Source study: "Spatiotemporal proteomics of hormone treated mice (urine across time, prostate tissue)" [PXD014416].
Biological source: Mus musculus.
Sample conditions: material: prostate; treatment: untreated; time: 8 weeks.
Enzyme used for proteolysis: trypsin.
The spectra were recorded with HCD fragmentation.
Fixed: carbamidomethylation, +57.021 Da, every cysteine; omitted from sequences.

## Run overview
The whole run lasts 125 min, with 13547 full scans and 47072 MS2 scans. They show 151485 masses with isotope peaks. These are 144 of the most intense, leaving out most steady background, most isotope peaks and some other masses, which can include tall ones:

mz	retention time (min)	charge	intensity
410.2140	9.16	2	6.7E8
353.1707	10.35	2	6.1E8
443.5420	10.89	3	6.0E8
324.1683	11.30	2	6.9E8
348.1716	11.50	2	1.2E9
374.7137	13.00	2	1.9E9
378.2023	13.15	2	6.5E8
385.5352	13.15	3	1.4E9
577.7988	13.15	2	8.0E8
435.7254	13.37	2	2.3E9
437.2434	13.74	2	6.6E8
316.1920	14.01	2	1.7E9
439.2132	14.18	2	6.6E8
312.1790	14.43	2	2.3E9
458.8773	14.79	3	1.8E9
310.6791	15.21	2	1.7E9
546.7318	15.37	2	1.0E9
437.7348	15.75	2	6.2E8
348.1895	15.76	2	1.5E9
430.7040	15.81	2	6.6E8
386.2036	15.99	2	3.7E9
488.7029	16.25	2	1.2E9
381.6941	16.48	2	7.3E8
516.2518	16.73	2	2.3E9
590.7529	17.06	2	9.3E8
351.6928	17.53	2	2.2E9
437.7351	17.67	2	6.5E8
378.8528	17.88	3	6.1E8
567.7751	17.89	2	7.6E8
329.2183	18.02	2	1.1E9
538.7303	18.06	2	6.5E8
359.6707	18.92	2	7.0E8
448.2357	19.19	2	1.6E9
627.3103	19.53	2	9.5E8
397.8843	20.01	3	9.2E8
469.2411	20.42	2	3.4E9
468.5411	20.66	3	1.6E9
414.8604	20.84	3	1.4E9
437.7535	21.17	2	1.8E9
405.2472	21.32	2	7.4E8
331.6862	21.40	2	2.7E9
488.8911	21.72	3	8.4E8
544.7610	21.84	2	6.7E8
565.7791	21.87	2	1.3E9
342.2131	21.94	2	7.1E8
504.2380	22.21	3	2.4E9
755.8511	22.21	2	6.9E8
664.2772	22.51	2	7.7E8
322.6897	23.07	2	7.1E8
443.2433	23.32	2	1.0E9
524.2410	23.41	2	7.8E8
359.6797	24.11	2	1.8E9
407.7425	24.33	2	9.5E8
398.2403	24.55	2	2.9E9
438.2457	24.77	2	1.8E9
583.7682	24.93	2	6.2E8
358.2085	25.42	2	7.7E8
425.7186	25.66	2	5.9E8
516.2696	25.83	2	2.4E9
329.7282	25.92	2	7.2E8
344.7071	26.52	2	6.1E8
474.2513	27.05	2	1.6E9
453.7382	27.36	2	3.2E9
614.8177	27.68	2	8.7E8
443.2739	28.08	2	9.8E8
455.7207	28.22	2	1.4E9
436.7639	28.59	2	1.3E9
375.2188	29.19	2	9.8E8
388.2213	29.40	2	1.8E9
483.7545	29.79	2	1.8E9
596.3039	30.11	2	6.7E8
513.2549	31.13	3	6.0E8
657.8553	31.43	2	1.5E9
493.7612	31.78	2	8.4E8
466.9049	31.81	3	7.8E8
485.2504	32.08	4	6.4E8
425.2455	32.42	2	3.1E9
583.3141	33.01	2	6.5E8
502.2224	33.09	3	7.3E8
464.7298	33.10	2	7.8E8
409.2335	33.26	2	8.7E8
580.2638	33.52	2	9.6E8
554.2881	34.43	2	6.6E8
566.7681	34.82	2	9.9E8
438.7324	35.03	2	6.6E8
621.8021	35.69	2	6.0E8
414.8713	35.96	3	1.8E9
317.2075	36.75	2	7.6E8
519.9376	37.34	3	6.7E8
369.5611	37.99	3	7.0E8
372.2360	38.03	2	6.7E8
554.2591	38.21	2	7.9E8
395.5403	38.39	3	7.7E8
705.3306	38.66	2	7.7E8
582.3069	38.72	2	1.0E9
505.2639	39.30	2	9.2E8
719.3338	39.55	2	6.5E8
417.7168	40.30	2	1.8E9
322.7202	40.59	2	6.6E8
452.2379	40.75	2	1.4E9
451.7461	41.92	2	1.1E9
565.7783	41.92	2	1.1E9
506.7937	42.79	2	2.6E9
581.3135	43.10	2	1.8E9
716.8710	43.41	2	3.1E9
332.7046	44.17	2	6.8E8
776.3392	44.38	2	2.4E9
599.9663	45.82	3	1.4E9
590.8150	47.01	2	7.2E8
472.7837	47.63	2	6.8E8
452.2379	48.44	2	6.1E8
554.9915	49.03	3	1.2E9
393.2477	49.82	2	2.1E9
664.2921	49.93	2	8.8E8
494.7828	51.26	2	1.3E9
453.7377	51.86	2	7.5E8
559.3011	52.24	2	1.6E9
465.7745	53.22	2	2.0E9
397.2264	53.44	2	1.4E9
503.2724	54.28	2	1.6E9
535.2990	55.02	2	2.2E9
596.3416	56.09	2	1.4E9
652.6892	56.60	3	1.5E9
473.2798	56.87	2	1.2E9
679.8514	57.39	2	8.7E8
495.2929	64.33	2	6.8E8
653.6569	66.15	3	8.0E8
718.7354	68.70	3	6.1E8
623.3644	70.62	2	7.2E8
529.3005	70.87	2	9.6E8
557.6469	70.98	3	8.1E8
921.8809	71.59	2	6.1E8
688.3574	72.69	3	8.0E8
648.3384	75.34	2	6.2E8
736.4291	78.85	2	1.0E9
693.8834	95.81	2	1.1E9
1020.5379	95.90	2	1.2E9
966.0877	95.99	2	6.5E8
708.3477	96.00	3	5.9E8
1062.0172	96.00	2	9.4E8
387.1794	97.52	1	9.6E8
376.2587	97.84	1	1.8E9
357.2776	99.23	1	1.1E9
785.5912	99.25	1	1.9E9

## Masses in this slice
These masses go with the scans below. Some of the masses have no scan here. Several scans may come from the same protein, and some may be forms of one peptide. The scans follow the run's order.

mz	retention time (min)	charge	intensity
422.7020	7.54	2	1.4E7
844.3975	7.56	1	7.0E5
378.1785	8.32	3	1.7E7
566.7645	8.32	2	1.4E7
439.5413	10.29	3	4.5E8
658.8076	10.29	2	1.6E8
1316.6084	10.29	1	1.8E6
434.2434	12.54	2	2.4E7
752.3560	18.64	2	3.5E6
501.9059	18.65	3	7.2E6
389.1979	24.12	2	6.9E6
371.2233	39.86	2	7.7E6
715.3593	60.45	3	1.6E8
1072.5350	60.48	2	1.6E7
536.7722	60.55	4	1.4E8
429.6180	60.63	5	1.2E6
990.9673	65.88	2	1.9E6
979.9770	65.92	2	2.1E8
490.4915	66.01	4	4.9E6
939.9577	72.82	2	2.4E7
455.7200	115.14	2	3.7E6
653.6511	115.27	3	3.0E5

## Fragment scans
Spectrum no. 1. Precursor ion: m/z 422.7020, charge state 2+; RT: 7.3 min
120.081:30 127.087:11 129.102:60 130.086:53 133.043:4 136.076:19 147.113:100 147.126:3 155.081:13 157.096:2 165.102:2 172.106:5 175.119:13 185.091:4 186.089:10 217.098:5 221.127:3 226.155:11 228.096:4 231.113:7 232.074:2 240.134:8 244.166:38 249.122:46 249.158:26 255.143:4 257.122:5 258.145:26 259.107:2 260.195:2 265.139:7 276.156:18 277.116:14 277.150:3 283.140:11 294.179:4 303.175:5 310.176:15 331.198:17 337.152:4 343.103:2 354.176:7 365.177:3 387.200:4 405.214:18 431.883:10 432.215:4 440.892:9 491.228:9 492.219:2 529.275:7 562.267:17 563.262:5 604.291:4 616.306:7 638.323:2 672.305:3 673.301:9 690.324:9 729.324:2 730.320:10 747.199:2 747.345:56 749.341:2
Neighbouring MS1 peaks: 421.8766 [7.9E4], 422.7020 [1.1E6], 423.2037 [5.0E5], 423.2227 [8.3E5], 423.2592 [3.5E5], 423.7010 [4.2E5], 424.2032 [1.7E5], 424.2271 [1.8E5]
Assigned peaks: 147.113 is y1+, 244.166 is y2+, 331.198 is y3+, 491.228 is y4+, 562.267 is y5+, 690.324 is y6+, 747.345 is y7+, 155.081 is b2+, 283.140 is b3+, 354.176 is b4+, 129.102 is y1-H2O+, 130.086 is y1-NH3+, 226.155 is y2-H2O+, 673.301 is y6-NH3+, 730.320 is y7-NH3+, 337.152 is b4-NH3+, 127.087 is a2+, 255.143 is a3+, 157.096 is internal SP-CO, 185.091 is internal SP, 232.074 is internal AC, 257.122 is internal GQA, 133.043 is immonium C(cam)
Top hit: PGQACSPK [0.99]
Protein: Mucin-2 (Fcgbpl1, E9PVG8)

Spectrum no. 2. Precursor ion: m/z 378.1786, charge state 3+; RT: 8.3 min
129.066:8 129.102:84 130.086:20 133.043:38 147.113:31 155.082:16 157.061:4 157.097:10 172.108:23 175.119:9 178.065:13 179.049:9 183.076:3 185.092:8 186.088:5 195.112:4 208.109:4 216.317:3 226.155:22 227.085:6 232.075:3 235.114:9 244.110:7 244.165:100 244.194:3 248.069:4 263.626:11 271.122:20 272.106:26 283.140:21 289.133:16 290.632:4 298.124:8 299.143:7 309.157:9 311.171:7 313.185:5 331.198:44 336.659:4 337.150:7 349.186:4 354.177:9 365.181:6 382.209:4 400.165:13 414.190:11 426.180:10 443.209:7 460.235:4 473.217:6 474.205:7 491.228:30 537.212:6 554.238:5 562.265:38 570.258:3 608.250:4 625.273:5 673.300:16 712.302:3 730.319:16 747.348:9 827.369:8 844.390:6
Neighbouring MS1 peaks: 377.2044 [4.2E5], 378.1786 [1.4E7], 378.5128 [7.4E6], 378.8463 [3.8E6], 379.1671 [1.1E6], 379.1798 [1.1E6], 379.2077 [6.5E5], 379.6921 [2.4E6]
Relative to scan 1, the neutral mass is about 288.12 Da heavier. Recurring here: scan 1's y1+, y2+, y3+, y4+, y5+ and y7+. Shifted by that mass: scan 1's b2+ to 443.209 (b4+ here).
Assigned peaks: 147.113 is y1+, 244.165 is y2+, 331.198 is y3+, 491.228 is y4+, 562.265 is y5+, 747.348 is y7+, 844.390 is y8+, 289.133 is b2+, 443.209 is b4+, 129.102 is y1-H2O+, 130.086 is y1-NH3+, 226.155 is y2-H2O+, 313.185 is y3-H2O+, 157.097 is y3-H2O++, 473.217 is y4-H2O+, 474.205 is y4-NH3+, 673.300 is y6-NH3+, 336.659 is y6-H2O++, 337.150 is y6-NH3++, 730.319 is y7-NH3+, 827.369 is y8-NH3+, 414.190 is y8-NH3++, 271.122 is b2-H2O+, 272.106 is b2-NH3+, 426.180 is b4-NH3+, 554.238 is b5-NH3+, 625.273 is b6-NH3+, 133.043 is a1+, 155.082 is internal PG, 185.092 is internal SP, 186.088 is internal GQ, 232.075 is internal AC, 248.069 is internal CS, 283.140 is internal PGQ, 354.177 is internal PGQA
Top hit: CKPGQACSPK [0.99]
Protein: Mucin-2 (Fcgbpl1, E9PVG8)

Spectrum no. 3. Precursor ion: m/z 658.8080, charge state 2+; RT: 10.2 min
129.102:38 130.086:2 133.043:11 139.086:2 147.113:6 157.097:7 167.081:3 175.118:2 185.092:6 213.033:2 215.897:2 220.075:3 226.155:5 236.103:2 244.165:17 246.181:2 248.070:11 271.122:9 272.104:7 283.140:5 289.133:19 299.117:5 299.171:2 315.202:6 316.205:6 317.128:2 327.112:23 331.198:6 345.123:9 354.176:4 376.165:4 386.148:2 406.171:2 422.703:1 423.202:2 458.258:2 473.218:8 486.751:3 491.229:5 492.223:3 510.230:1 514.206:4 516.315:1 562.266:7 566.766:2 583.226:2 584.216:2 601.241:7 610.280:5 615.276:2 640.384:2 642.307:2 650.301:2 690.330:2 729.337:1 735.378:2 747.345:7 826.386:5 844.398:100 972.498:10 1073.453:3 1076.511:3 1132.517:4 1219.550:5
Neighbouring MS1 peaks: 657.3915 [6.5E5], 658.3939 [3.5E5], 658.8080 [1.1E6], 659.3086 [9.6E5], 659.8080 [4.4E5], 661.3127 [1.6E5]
Compared with scan 2, the neutral mass is about 184.09 Da heavier. Recurring here: that scan's y1+, y2+, y3+, y4+, y5+, y7+ and y8+. Shifted by that mass: that scan's b2+ to 473.218 (b4+ here).
Assigned peaks: 147.113 is y1+, 244.165 is y2+, 331.198 is y3+, 491.229 is y4+, 562.266 is y5+, 690.330 is y6+, 747.345 is y7+, 844.398 is y8+, 422.703 is y8++, 972.498 is y9+, 486.751 is y9++, 1132.517 is y10+, 566.766 is y10++, 1219.550 is y11+, 610.280 is y11++, 185.092 is b2+, 345.123 is b3+, 473.218 is b4+, 826.386 is b8+, 1073.453 is b10+, 129.102 is y1-H2O+, 130.086 is y1-NH3+, 226.155 is y2-H2O+, 729.337 is y7-H2O+, 167.081 is b2-H2O+, 327.112 is b3-H2O+, 157.097 is a2+, 317.128 is a3+, 650.301 is p-NH3++, 220.075 is internal SC-CO, 248.070 is internal SC, 283.140 is internal PGQ, 289.133 is internal CK, 354.176 is internal PGQA, 376.165 is internal SCK, 514.206 is internal PGQAC, 601.241 is internal PGQACS, 133.043 is immonium C(cam), 423.202 is y8++ M+1
Top hit: PSCKPGQACSPK [0.99]
Protein: Mucin-2 (Fcgbpl1, E9PVG8)

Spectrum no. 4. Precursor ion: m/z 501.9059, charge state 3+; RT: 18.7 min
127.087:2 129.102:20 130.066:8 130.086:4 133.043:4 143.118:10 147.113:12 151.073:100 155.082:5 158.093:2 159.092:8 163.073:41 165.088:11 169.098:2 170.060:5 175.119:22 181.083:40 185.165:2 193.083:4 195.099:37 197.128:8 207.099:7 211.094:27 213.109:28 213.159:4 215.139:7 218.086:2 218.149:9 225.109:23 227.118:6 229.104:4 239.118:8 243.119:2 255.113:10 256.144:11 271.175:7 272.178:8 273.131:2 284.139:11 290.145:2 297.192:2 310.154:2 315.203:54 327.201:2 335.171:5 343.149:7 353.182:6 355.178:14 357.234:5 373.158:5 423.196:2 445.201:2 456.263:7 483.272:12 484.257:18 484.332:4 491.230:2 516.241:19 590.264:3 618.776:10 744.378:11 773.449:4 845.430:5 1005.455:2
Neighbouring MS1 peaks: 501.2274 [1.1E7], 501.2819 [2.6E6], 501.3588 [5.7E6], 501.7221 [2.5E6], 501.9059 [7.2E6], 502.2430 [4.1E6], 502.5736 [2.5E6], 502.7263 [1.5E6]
Assigned peaks: 147.113 is y1+, 491.230 is y4+, 744.378 is y6+, 845.430 is y7+, 1005.455 is y8+, 590.264 is y10++, 618.776 is y11++, 445.201 is y12+++, 129.102 is y1-H2O+, 130.086 is y1-NH3+, 143.118 is a2+, 133.043 is immonium C(cam)
Top hit: AVPGSSCTPRPSCK [0.90]
Protein: Mucin-2 (Fcgbpl1, E9PVG8)

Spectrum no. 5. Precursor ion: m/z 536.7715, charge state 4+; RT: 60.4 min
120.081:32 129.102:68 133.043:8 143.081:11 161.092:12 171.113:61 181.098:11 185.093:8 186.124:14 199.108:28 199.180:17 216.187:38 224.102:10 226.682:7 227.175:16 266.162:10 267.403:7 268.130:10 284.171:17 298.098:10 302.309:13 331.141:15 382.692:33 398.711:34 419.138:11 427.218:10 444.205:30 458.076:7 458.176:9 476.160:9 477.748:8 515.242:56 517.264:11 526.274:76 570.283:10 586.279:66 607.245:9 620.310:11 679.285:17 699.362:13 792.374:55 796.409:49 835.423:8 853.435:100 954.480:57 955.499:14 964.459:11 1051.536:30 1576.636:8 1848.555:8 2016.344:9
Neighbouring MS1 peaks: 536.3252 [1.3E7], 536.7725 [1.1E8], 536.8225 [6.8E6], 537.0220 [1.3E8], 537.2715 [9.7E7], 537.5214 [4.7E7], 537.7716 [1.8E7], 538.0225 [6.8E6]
Assigned peaks: 284.171 is y2+, 444.205 is y3+, 515.242 is y4+, 586.279 is y5+, 699.362 is y6+, 796.409 is y7+, 398.711 is y7++, 853.435 is y8+, 427.218 is y8++, 954.480 is y9+, 477.748 is y9++, 1051.536 is y10+, 526.274 is y10++, 620.310 is y12++, 186.124 is b2+, 679.285 is b6+, 792.374 is b7+, 129.102 is y1-H2O+, 266.162 is y2-H2O+, 517.264 is y10-H2O++, 331.141 is b6-H2O++, 143.081 is internal AA, 171.113 is internal GL, 181.098 is internal PT-H2O, 185.093 is internal SP, 199.108 is internal PT, 199.180 is internal LI-CO, 227.175 is internal LI, 298.098 is internal CH, 120.081 is immonium F, 133.043 is immonium C(cam)
Top hit: GKEFCGLITSPTGPLAACHK [0.99]
Protein: Mucin-2 (Fcgbpl1, E9PVG8)

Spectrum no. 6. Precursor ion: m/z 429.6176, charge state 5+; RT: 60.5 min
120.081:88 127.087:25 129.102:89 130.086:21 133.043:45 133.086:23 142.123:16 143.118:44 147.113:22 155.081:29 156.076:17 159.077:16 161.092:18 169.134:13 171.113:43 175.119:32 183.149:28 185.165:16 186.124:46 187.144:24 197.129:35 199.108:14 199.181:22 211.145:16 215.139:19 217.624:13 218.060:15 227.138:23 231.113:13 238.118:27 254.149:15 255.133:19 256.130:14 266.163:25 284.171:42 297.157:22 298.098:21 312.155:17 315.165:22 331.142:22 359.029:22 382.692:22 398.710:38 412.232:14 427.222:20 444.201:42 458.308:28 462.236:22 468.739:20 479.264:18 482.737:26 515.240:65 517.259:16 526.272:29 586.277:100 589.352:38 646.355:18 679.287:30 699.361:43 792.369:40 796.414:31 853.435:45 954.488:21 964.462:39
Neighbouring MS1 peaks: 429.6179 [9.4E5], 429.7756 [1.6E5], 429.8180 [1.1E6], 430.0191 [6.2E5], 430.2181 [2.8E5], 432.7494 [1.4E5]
Same neutral mass as scan 5, in a different charge state and at about the same time. Recurring here: scan 5's y5+, y6+, y7+, y7++, y8+, y8++, y9+ and y10++.
Assigned peaks: 147.113 is y1+, 284.171 is y2+, 444.201 is y3+, 515.240 is y4+, 586.277 is y5+, 699.361 is y6+, 796.414 is y7+, 398.710 is y7++, 853.435 is y8+, 427.222 is y8++, 954.488 is y9+, 526.272 is y10++, 186.124 is b2+, 315.165 is b3+, 462.236 is b4+, 679.287 is b6+, 792.369 is b7+, 129.102 is y1-H2O+, 130.086 is y1-NH3+, 266.163 is y2-H2O+, 468.739 is y9-H2O++, 297.157 is b3-H2O+, 331.142 is b6-H2O++, 127.087 is internal GP-CO, 143.118 is internal GL-CO, 155.081 is internal GP, 159.077 is internal TG, 171.113 is internal GL, 183.149 is internal PL-CO, 187.144 is internal IT-CO, 197.129 is internal IT-H2O, 199.108 is internal PT, 211.145 is internal PL, 215.139 is internal IT, 218.060 is internal CG, 238.118 is internal PTG-H2O, 256.130 is internal PTG, 298.098 is internal CH, 120.081 is immonium F, 133.043 is immonium C(cam)
Top hit: GKEFCGLITSPTGPLAACHK [0.99]
Protein: Mucin-2 (Fcgbpl1, E9PVG8)

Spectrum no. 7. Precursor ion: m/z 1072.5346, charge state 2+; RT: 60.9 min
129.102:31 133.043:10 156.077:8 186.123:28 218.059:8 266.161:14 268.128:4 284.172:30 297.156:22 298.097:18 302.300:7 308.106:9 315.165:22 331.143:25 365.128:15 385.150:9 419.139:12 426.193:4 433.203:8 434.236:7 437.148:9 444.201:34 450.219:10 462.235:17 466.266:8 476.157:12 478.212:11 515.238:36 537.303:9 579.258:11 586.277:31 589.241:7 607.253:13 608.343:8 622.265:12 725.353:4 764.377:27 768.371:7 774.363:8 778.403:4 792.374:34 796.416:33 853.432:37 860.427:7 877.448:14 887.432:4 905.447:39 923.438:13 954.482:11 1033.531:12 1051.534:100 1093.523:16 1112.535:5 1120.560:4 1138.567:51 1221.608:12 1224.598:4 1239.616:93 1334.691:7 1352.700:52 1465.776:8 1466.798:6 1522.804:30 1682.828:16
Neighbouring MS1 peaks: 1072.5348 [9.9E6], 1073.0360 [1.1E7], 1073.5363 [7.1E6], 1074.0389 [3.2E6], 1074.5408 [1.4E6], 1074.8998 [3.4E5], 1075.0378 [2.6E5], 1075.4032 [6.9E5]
The same neutral mass as scan 5, at another charge and at about the same time. Recurring here: that scan's y2+, y3+, y4+, y5+, y7+, y8+, y9+ and y10+.
Assigned peaks: 284.172 is y2+, 444.201 is y3+, 515.238 is y4+, 586.277 is y5+, 796.416 is y7+, 853.432 is y8+, 954.482 is y9+, 1051.534 is y10+, 1138.567 is y11+, 1239.616 is y12+, 1352.700 is y13+, 1465.776 is y14+, 1522.804 is y15+, 1682.828 is y16+, 186.123 is b2+, 315.165 is b3+, 462.235 is b4+, 622.265 is b5+, 792.374 is b7+, 905.447 is b8+, 1093.523 is b10+, 129.102 is y1-H2O+, 266.161 is y2-H2O+, 426.193 is y3-H2O+, 1033.531 is y10-H2O+, 1120.560 is y11-H2O+, 1221.608 is y12-H2O+, 1334.691 is y13-H2O+, 297.156 is b3-H2O+, 774.363 is b7-H2O+, 764.377 is a7+, 218.059 is internal CG, 298.097 is internal CH, 308.106 is internal FC, 331.143 is internal CGL, 365.128 is internal FCG, 419.139 is internal EFC-H2O, 437.148 is internal EFC, 466.266 is internal PTGPL, 478.212 is internal FCGL, 537.303 is internal PTGPLA, 133.043 is immonium C(cam)
Top hit: GKEFCGLITSPTGPLAACHK [0.99]
Protein: Mucin-2 (Fcgbpl1, E9PVG8)

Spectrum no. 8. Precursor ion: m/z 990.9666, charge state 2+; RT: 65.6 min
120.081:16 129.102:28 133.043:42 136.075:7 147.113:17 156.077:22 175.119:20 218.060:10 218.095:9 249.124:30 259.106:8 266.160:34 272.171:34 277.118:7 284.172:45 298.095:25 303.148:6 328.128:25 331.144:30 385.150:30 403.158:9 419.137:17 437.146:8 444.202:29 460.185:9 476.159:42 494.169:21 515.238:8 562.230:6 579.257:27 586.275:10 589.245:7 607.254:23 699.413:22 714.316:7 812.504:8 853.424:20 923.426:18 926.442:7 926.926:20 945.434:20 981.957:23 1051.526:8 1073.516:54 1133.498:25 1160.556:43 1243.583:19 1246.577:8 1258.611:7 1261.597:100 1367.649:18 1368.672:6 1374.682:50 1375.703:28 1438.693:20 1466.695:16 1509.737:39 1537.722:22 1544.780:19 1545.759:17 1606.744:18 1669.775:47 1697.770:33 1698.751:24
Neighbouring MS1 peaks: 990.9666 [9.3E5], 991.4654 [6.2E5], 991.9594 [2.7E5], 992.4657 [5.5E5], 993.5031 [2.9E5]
Assigned peaks: none made
Top hit: unknown

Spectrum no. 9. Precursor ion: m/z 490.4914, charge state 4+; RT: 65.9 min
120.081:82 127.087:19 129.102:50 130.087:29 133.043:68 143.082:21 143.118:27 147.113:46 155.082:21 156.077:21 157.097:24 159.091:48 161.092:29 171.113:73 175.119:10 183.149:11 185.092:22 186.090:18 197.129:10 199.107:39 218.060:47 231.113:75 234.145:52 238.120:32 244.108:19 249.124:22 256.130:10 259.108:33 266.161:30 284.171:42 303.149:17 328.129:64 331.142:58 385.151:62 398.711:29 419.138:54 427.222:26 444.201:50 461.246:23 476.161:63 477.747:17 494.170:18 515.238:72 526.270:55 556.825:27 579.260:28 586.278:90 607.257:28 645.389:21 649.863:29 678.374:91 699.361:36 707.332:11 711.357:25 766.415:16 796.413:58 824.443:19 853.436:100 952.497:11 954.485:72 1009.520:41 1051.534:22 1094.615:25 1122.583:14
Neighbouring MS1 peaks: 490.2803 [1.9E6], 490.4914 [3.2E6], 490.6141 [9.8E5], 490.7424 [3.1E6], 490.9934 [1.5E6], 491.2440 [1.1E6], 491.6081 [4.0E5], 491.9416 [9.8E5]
Compared with scan 6, the neutral mass is about 185.12 Da lighter. Shared peaks include that scan's y5+, y6+, y7+, y7++, y8+, y8++, y9+ and y10++. Moved by the same mass: that scan's b6+ to 494.170 (b4+ here), b7+ to 607.257 (b5+ here).
Assigned peaks: 147.113 is y1+, 284.171 is y2+, 444.201 is y3+, 515.238 is y4+, 586.278 is y5+, 699.361 is y6+, 796.413 is y7+, 398.711 is y7++, 853.436 is y8+, 427.222 is y8++, 954.485 is y9+, 477.747 is y9++, 1051.534 is y10+, 526.270 is y10++, 494.170 is b4+, 607.257 is b5+, 129.102 is y1-H2O+, 130.087 is y1-NH3+, 266.161 is y2-H2O+, 259.108 is b2-H2O+, 419.138 is b3-H2O+, 476.161 is b4-H2O+, 249.124 is a2+, 579.260 is a5+, 127.087 is internal GP-CO, 143.082 is internal AA, 143.118 is internal GL-CO, 155.082 is internal GP, 157.097 is internal SP-CO, 171.113 is internal GL, 185.092 is internal SP, 199.107 is internal PT, 218.060 is internal CG, 238.120 is internal PTG-H2O, 256.130 is internal PTG, 331.142 is internal CGL, 120.081 is immonium F, 133.043 is immonium C(cam)
Top hit: EFCGLITSPTGPLAACHK [0.99]
Protein: Mucin-2 (Fcgbpl1, E9PVG8)

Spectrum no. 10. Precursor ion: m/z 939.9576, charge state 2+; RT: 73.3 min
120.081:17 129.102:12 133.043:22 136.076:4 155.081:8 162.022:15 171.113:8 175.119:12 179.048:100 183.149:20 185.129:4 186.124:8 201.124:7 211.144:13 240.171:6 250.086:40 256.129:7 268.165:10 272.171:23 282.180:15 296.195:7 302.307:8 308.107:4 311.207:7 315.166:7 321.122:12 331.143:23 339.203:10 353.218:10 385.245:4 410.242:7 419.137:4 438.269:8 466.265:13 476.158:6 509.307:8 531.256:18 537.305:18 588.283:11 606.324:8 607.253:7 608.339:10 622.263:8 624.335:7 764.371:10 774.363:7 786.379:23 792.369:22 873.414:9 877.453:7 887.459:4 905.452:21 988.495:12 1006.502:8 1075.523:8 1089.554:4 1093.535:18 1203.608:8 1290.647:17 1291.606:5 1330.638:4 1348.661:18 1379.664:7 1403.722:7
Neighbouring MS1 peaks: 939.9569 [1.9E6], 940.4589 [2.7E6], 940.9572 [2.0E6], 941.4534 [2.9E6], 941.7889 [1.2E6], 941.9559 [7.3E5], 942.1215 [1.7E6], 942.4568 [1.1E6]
Against scan 6, this peptide measures about 265.15 Da lighter. The peaks in common include that scan's b2+, b3+ and b7+. Shifted by that mass: that scan's y3+ to 179.048 (y1+ here), y4+ to 250.086 (y2+ here), y5+ to 321.122 (y3+ here), y7+ to 531.256 (y5+ here), y8+ to 588.283 (y6+ here).
Assigned peaks: 179.048 is y1+, 250.086 is y2+, 321.122 is y3+, 531.256 is y5+, 588.283 is y6+, 786.379 is y8+, 873.414 is y9+, 186.124 is b2+, 315.166 is b3+, 622.263 is b5+, 792.369 is b7+, 905.452 is b8+, 1006.502 is b9+, 1093.535 is b10+, 1348.661 is b13+, 774.363 is b7-H2O+, 988.495 is b9-H2O+, 1075.523 is b10-H2O+, 1330.638 is b13-H2O+, 764.371 is a7+, 155.081 is internal GP, 171.113 is internal GL, 183.149 is internal PL-CO, 185.129 is internal LA, 211.144 is internal PL, 256.129 is internal PTG, 268.165 is internal GPL, 282.180 is internal PLA, 308.107 is internal FC, 331.143 is internal CGL, 339.203 is internal GPLA, 353.218 is internal PLAA, 385.245 is internal GLIT, 466.265 is internal PTGPL, 537.305 is internal PTGPLA, 120.081 is immonium F, 133.043 is immonium C(cam)
Top hit: GKEFCGLITSPTGPLAAC [0.99]
Protein: Mucin-2 (Fcgbpl1, E9PVG8)

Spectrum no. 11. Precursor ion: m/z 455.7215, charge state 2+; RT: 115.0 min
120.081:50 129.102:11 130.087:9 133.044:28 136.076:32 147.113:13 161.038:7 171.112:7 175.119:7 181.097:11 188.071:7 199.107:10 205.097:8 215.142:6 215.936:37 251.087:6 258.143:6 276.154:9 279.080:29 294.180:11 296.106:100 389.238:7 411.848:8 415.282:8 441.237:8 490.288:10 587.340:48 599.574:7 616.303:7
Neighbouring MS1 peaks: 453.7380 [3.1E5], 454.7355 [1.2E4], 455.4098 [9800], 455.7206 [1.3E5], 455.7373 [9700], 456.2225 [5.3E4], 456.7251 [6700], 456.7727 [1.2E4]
Assigned peaks: 147.113 is y1+, 276.154 is y2+, 389.238 is y3+, 490.288 is y4+, 587.340 is y5+, 129.102 is y1-H2O+, 130.087 is y1-NH3+, 258.143 is y2-H2O+, 133.044 is a1+, 296.106 is a2+, 171.112 is internal PT-CO, 181.097 is internal PT-H2O, 199.107 is internal PT, 441.237 is internal PTLE, 136.076 is immonium Y
Top hit: CYPTLEK [0.99]
Protein: Mucin-2 (Fcgbpl1, E9PVG8)

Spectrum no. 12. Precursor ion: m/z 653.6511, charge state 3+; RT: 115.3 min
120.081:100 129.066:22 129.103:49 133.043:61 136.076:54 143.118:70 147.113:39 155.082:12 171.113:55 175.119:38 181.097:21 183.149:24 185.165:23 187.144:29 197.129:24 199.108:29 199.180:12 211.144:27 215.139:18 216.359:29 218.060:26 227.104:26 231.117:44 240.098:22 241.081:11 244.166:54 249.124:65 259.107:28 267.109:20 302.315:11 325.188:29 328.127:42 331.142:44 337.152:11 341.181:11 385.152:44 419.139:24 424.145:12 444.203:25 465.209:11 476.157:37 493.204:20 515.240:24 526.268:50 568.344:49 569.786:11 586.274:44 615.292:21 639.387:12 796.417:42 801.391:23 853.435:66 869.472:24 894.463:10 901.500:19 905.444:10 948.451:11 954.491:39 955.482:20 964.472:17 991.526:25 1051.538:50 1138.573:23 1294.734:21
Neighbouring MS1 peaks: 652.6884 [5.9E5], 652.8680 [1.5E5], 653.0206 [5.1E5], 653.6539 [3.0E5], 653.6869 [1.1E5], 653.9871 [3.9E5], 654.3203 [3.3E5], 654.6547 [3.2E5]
Same neutral mass as scan 9, in a different charge state, but 49 min later. Shared peaks include scan 9's y3+, y4+, y5+, y7+, y8+, y9+, y10+ and y10++.
Assigned peaks: 147.113 is y1+, 444.203 is y3+, 515.240 is y4+, 586.274 is y5+, 796.417 is y7+, 853.435 is y8+, 954.491 is y9+, 1051.538 is y10+, 526.268 is y10++, 1138.573 is y11+, 569.786 is y11++, 129.103 is y1-H2O+, 259.107 is b2-H2O+, 419.139 is b3-H2O+, 476.157 is b4-H2O+, 249.124 is a2+, 331.142 is internal CGL, 120.081 is immonium F, 133.043 is immonium C(cam)
Top hit: EFCGLITSPTGPLAACHK [0.99]
Protein: Mucin-2 (Fcgbpl1, E9PVG8)

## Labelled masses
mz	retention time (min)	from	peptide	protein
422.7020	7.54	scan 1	PGQACSPK	Fcgbpl1
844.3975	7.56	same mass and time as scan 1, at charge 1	PGQACSPK	Fcgbpl1
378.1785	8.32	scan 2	CKPGQACSPK	Fcgbpl1
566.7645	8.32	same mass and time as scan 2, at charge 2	CKPGQACSPK	Fcgbpl1
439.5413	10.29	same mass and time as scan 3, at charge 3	PSCKPGQACSPK	Fcgbpl1
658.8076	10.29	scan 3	PSCKPGQACSPK	Fcgbpl1
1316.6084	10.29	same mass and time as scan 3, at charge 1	PSCKPGQACSPK	Fcgbpl1
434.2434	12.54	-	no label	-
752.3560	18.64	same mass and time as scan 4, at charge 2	AVPGSSCTPRPSCK	Fcgbpl1
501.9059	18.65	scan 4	AVPGSSCTPRPSCK	Fcgbpl1
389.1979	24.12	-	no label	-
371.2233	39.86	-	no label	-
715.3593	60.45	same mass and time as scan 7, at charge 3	GKEFCGLITSPTGPLAACHK	Fcgbpl1
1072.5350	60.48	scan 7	GKEFCGLITSPTGPLAACHK	Fcgbpl1
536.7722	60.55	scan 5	GKEFCGLITSPTGPLAACHK	Fcgbpl1
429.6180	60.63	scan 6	GKEFCGLITSPTGPLAACHK	Fcgbpl1
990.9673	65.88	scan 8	no label	-
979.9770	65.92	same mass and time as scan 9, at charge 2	EFCGLITSPTGPLAACHK	Fcgbpl1
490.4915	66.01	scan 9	EFCGLITSPTGPLAACHK	Fcgbpl1
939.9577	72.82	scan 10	GKEFCGLITSPTGPLAAC	Fcgbpl1
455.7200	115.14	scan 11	CYPTLEK	Fcgbpl1
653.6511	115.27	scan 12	EFCGLITSPTGPLAACHK	Fcgbpl1

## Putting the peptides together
- Scans 1, 2, 3, 4, 5, 6, 7, 9, 10, 11 and 12: 8 peptides of Mucin-2 (Fcgbpl1, E9PVG8). These scans cover residues 1004-1032 and 1036-1055 of its 2581 residues.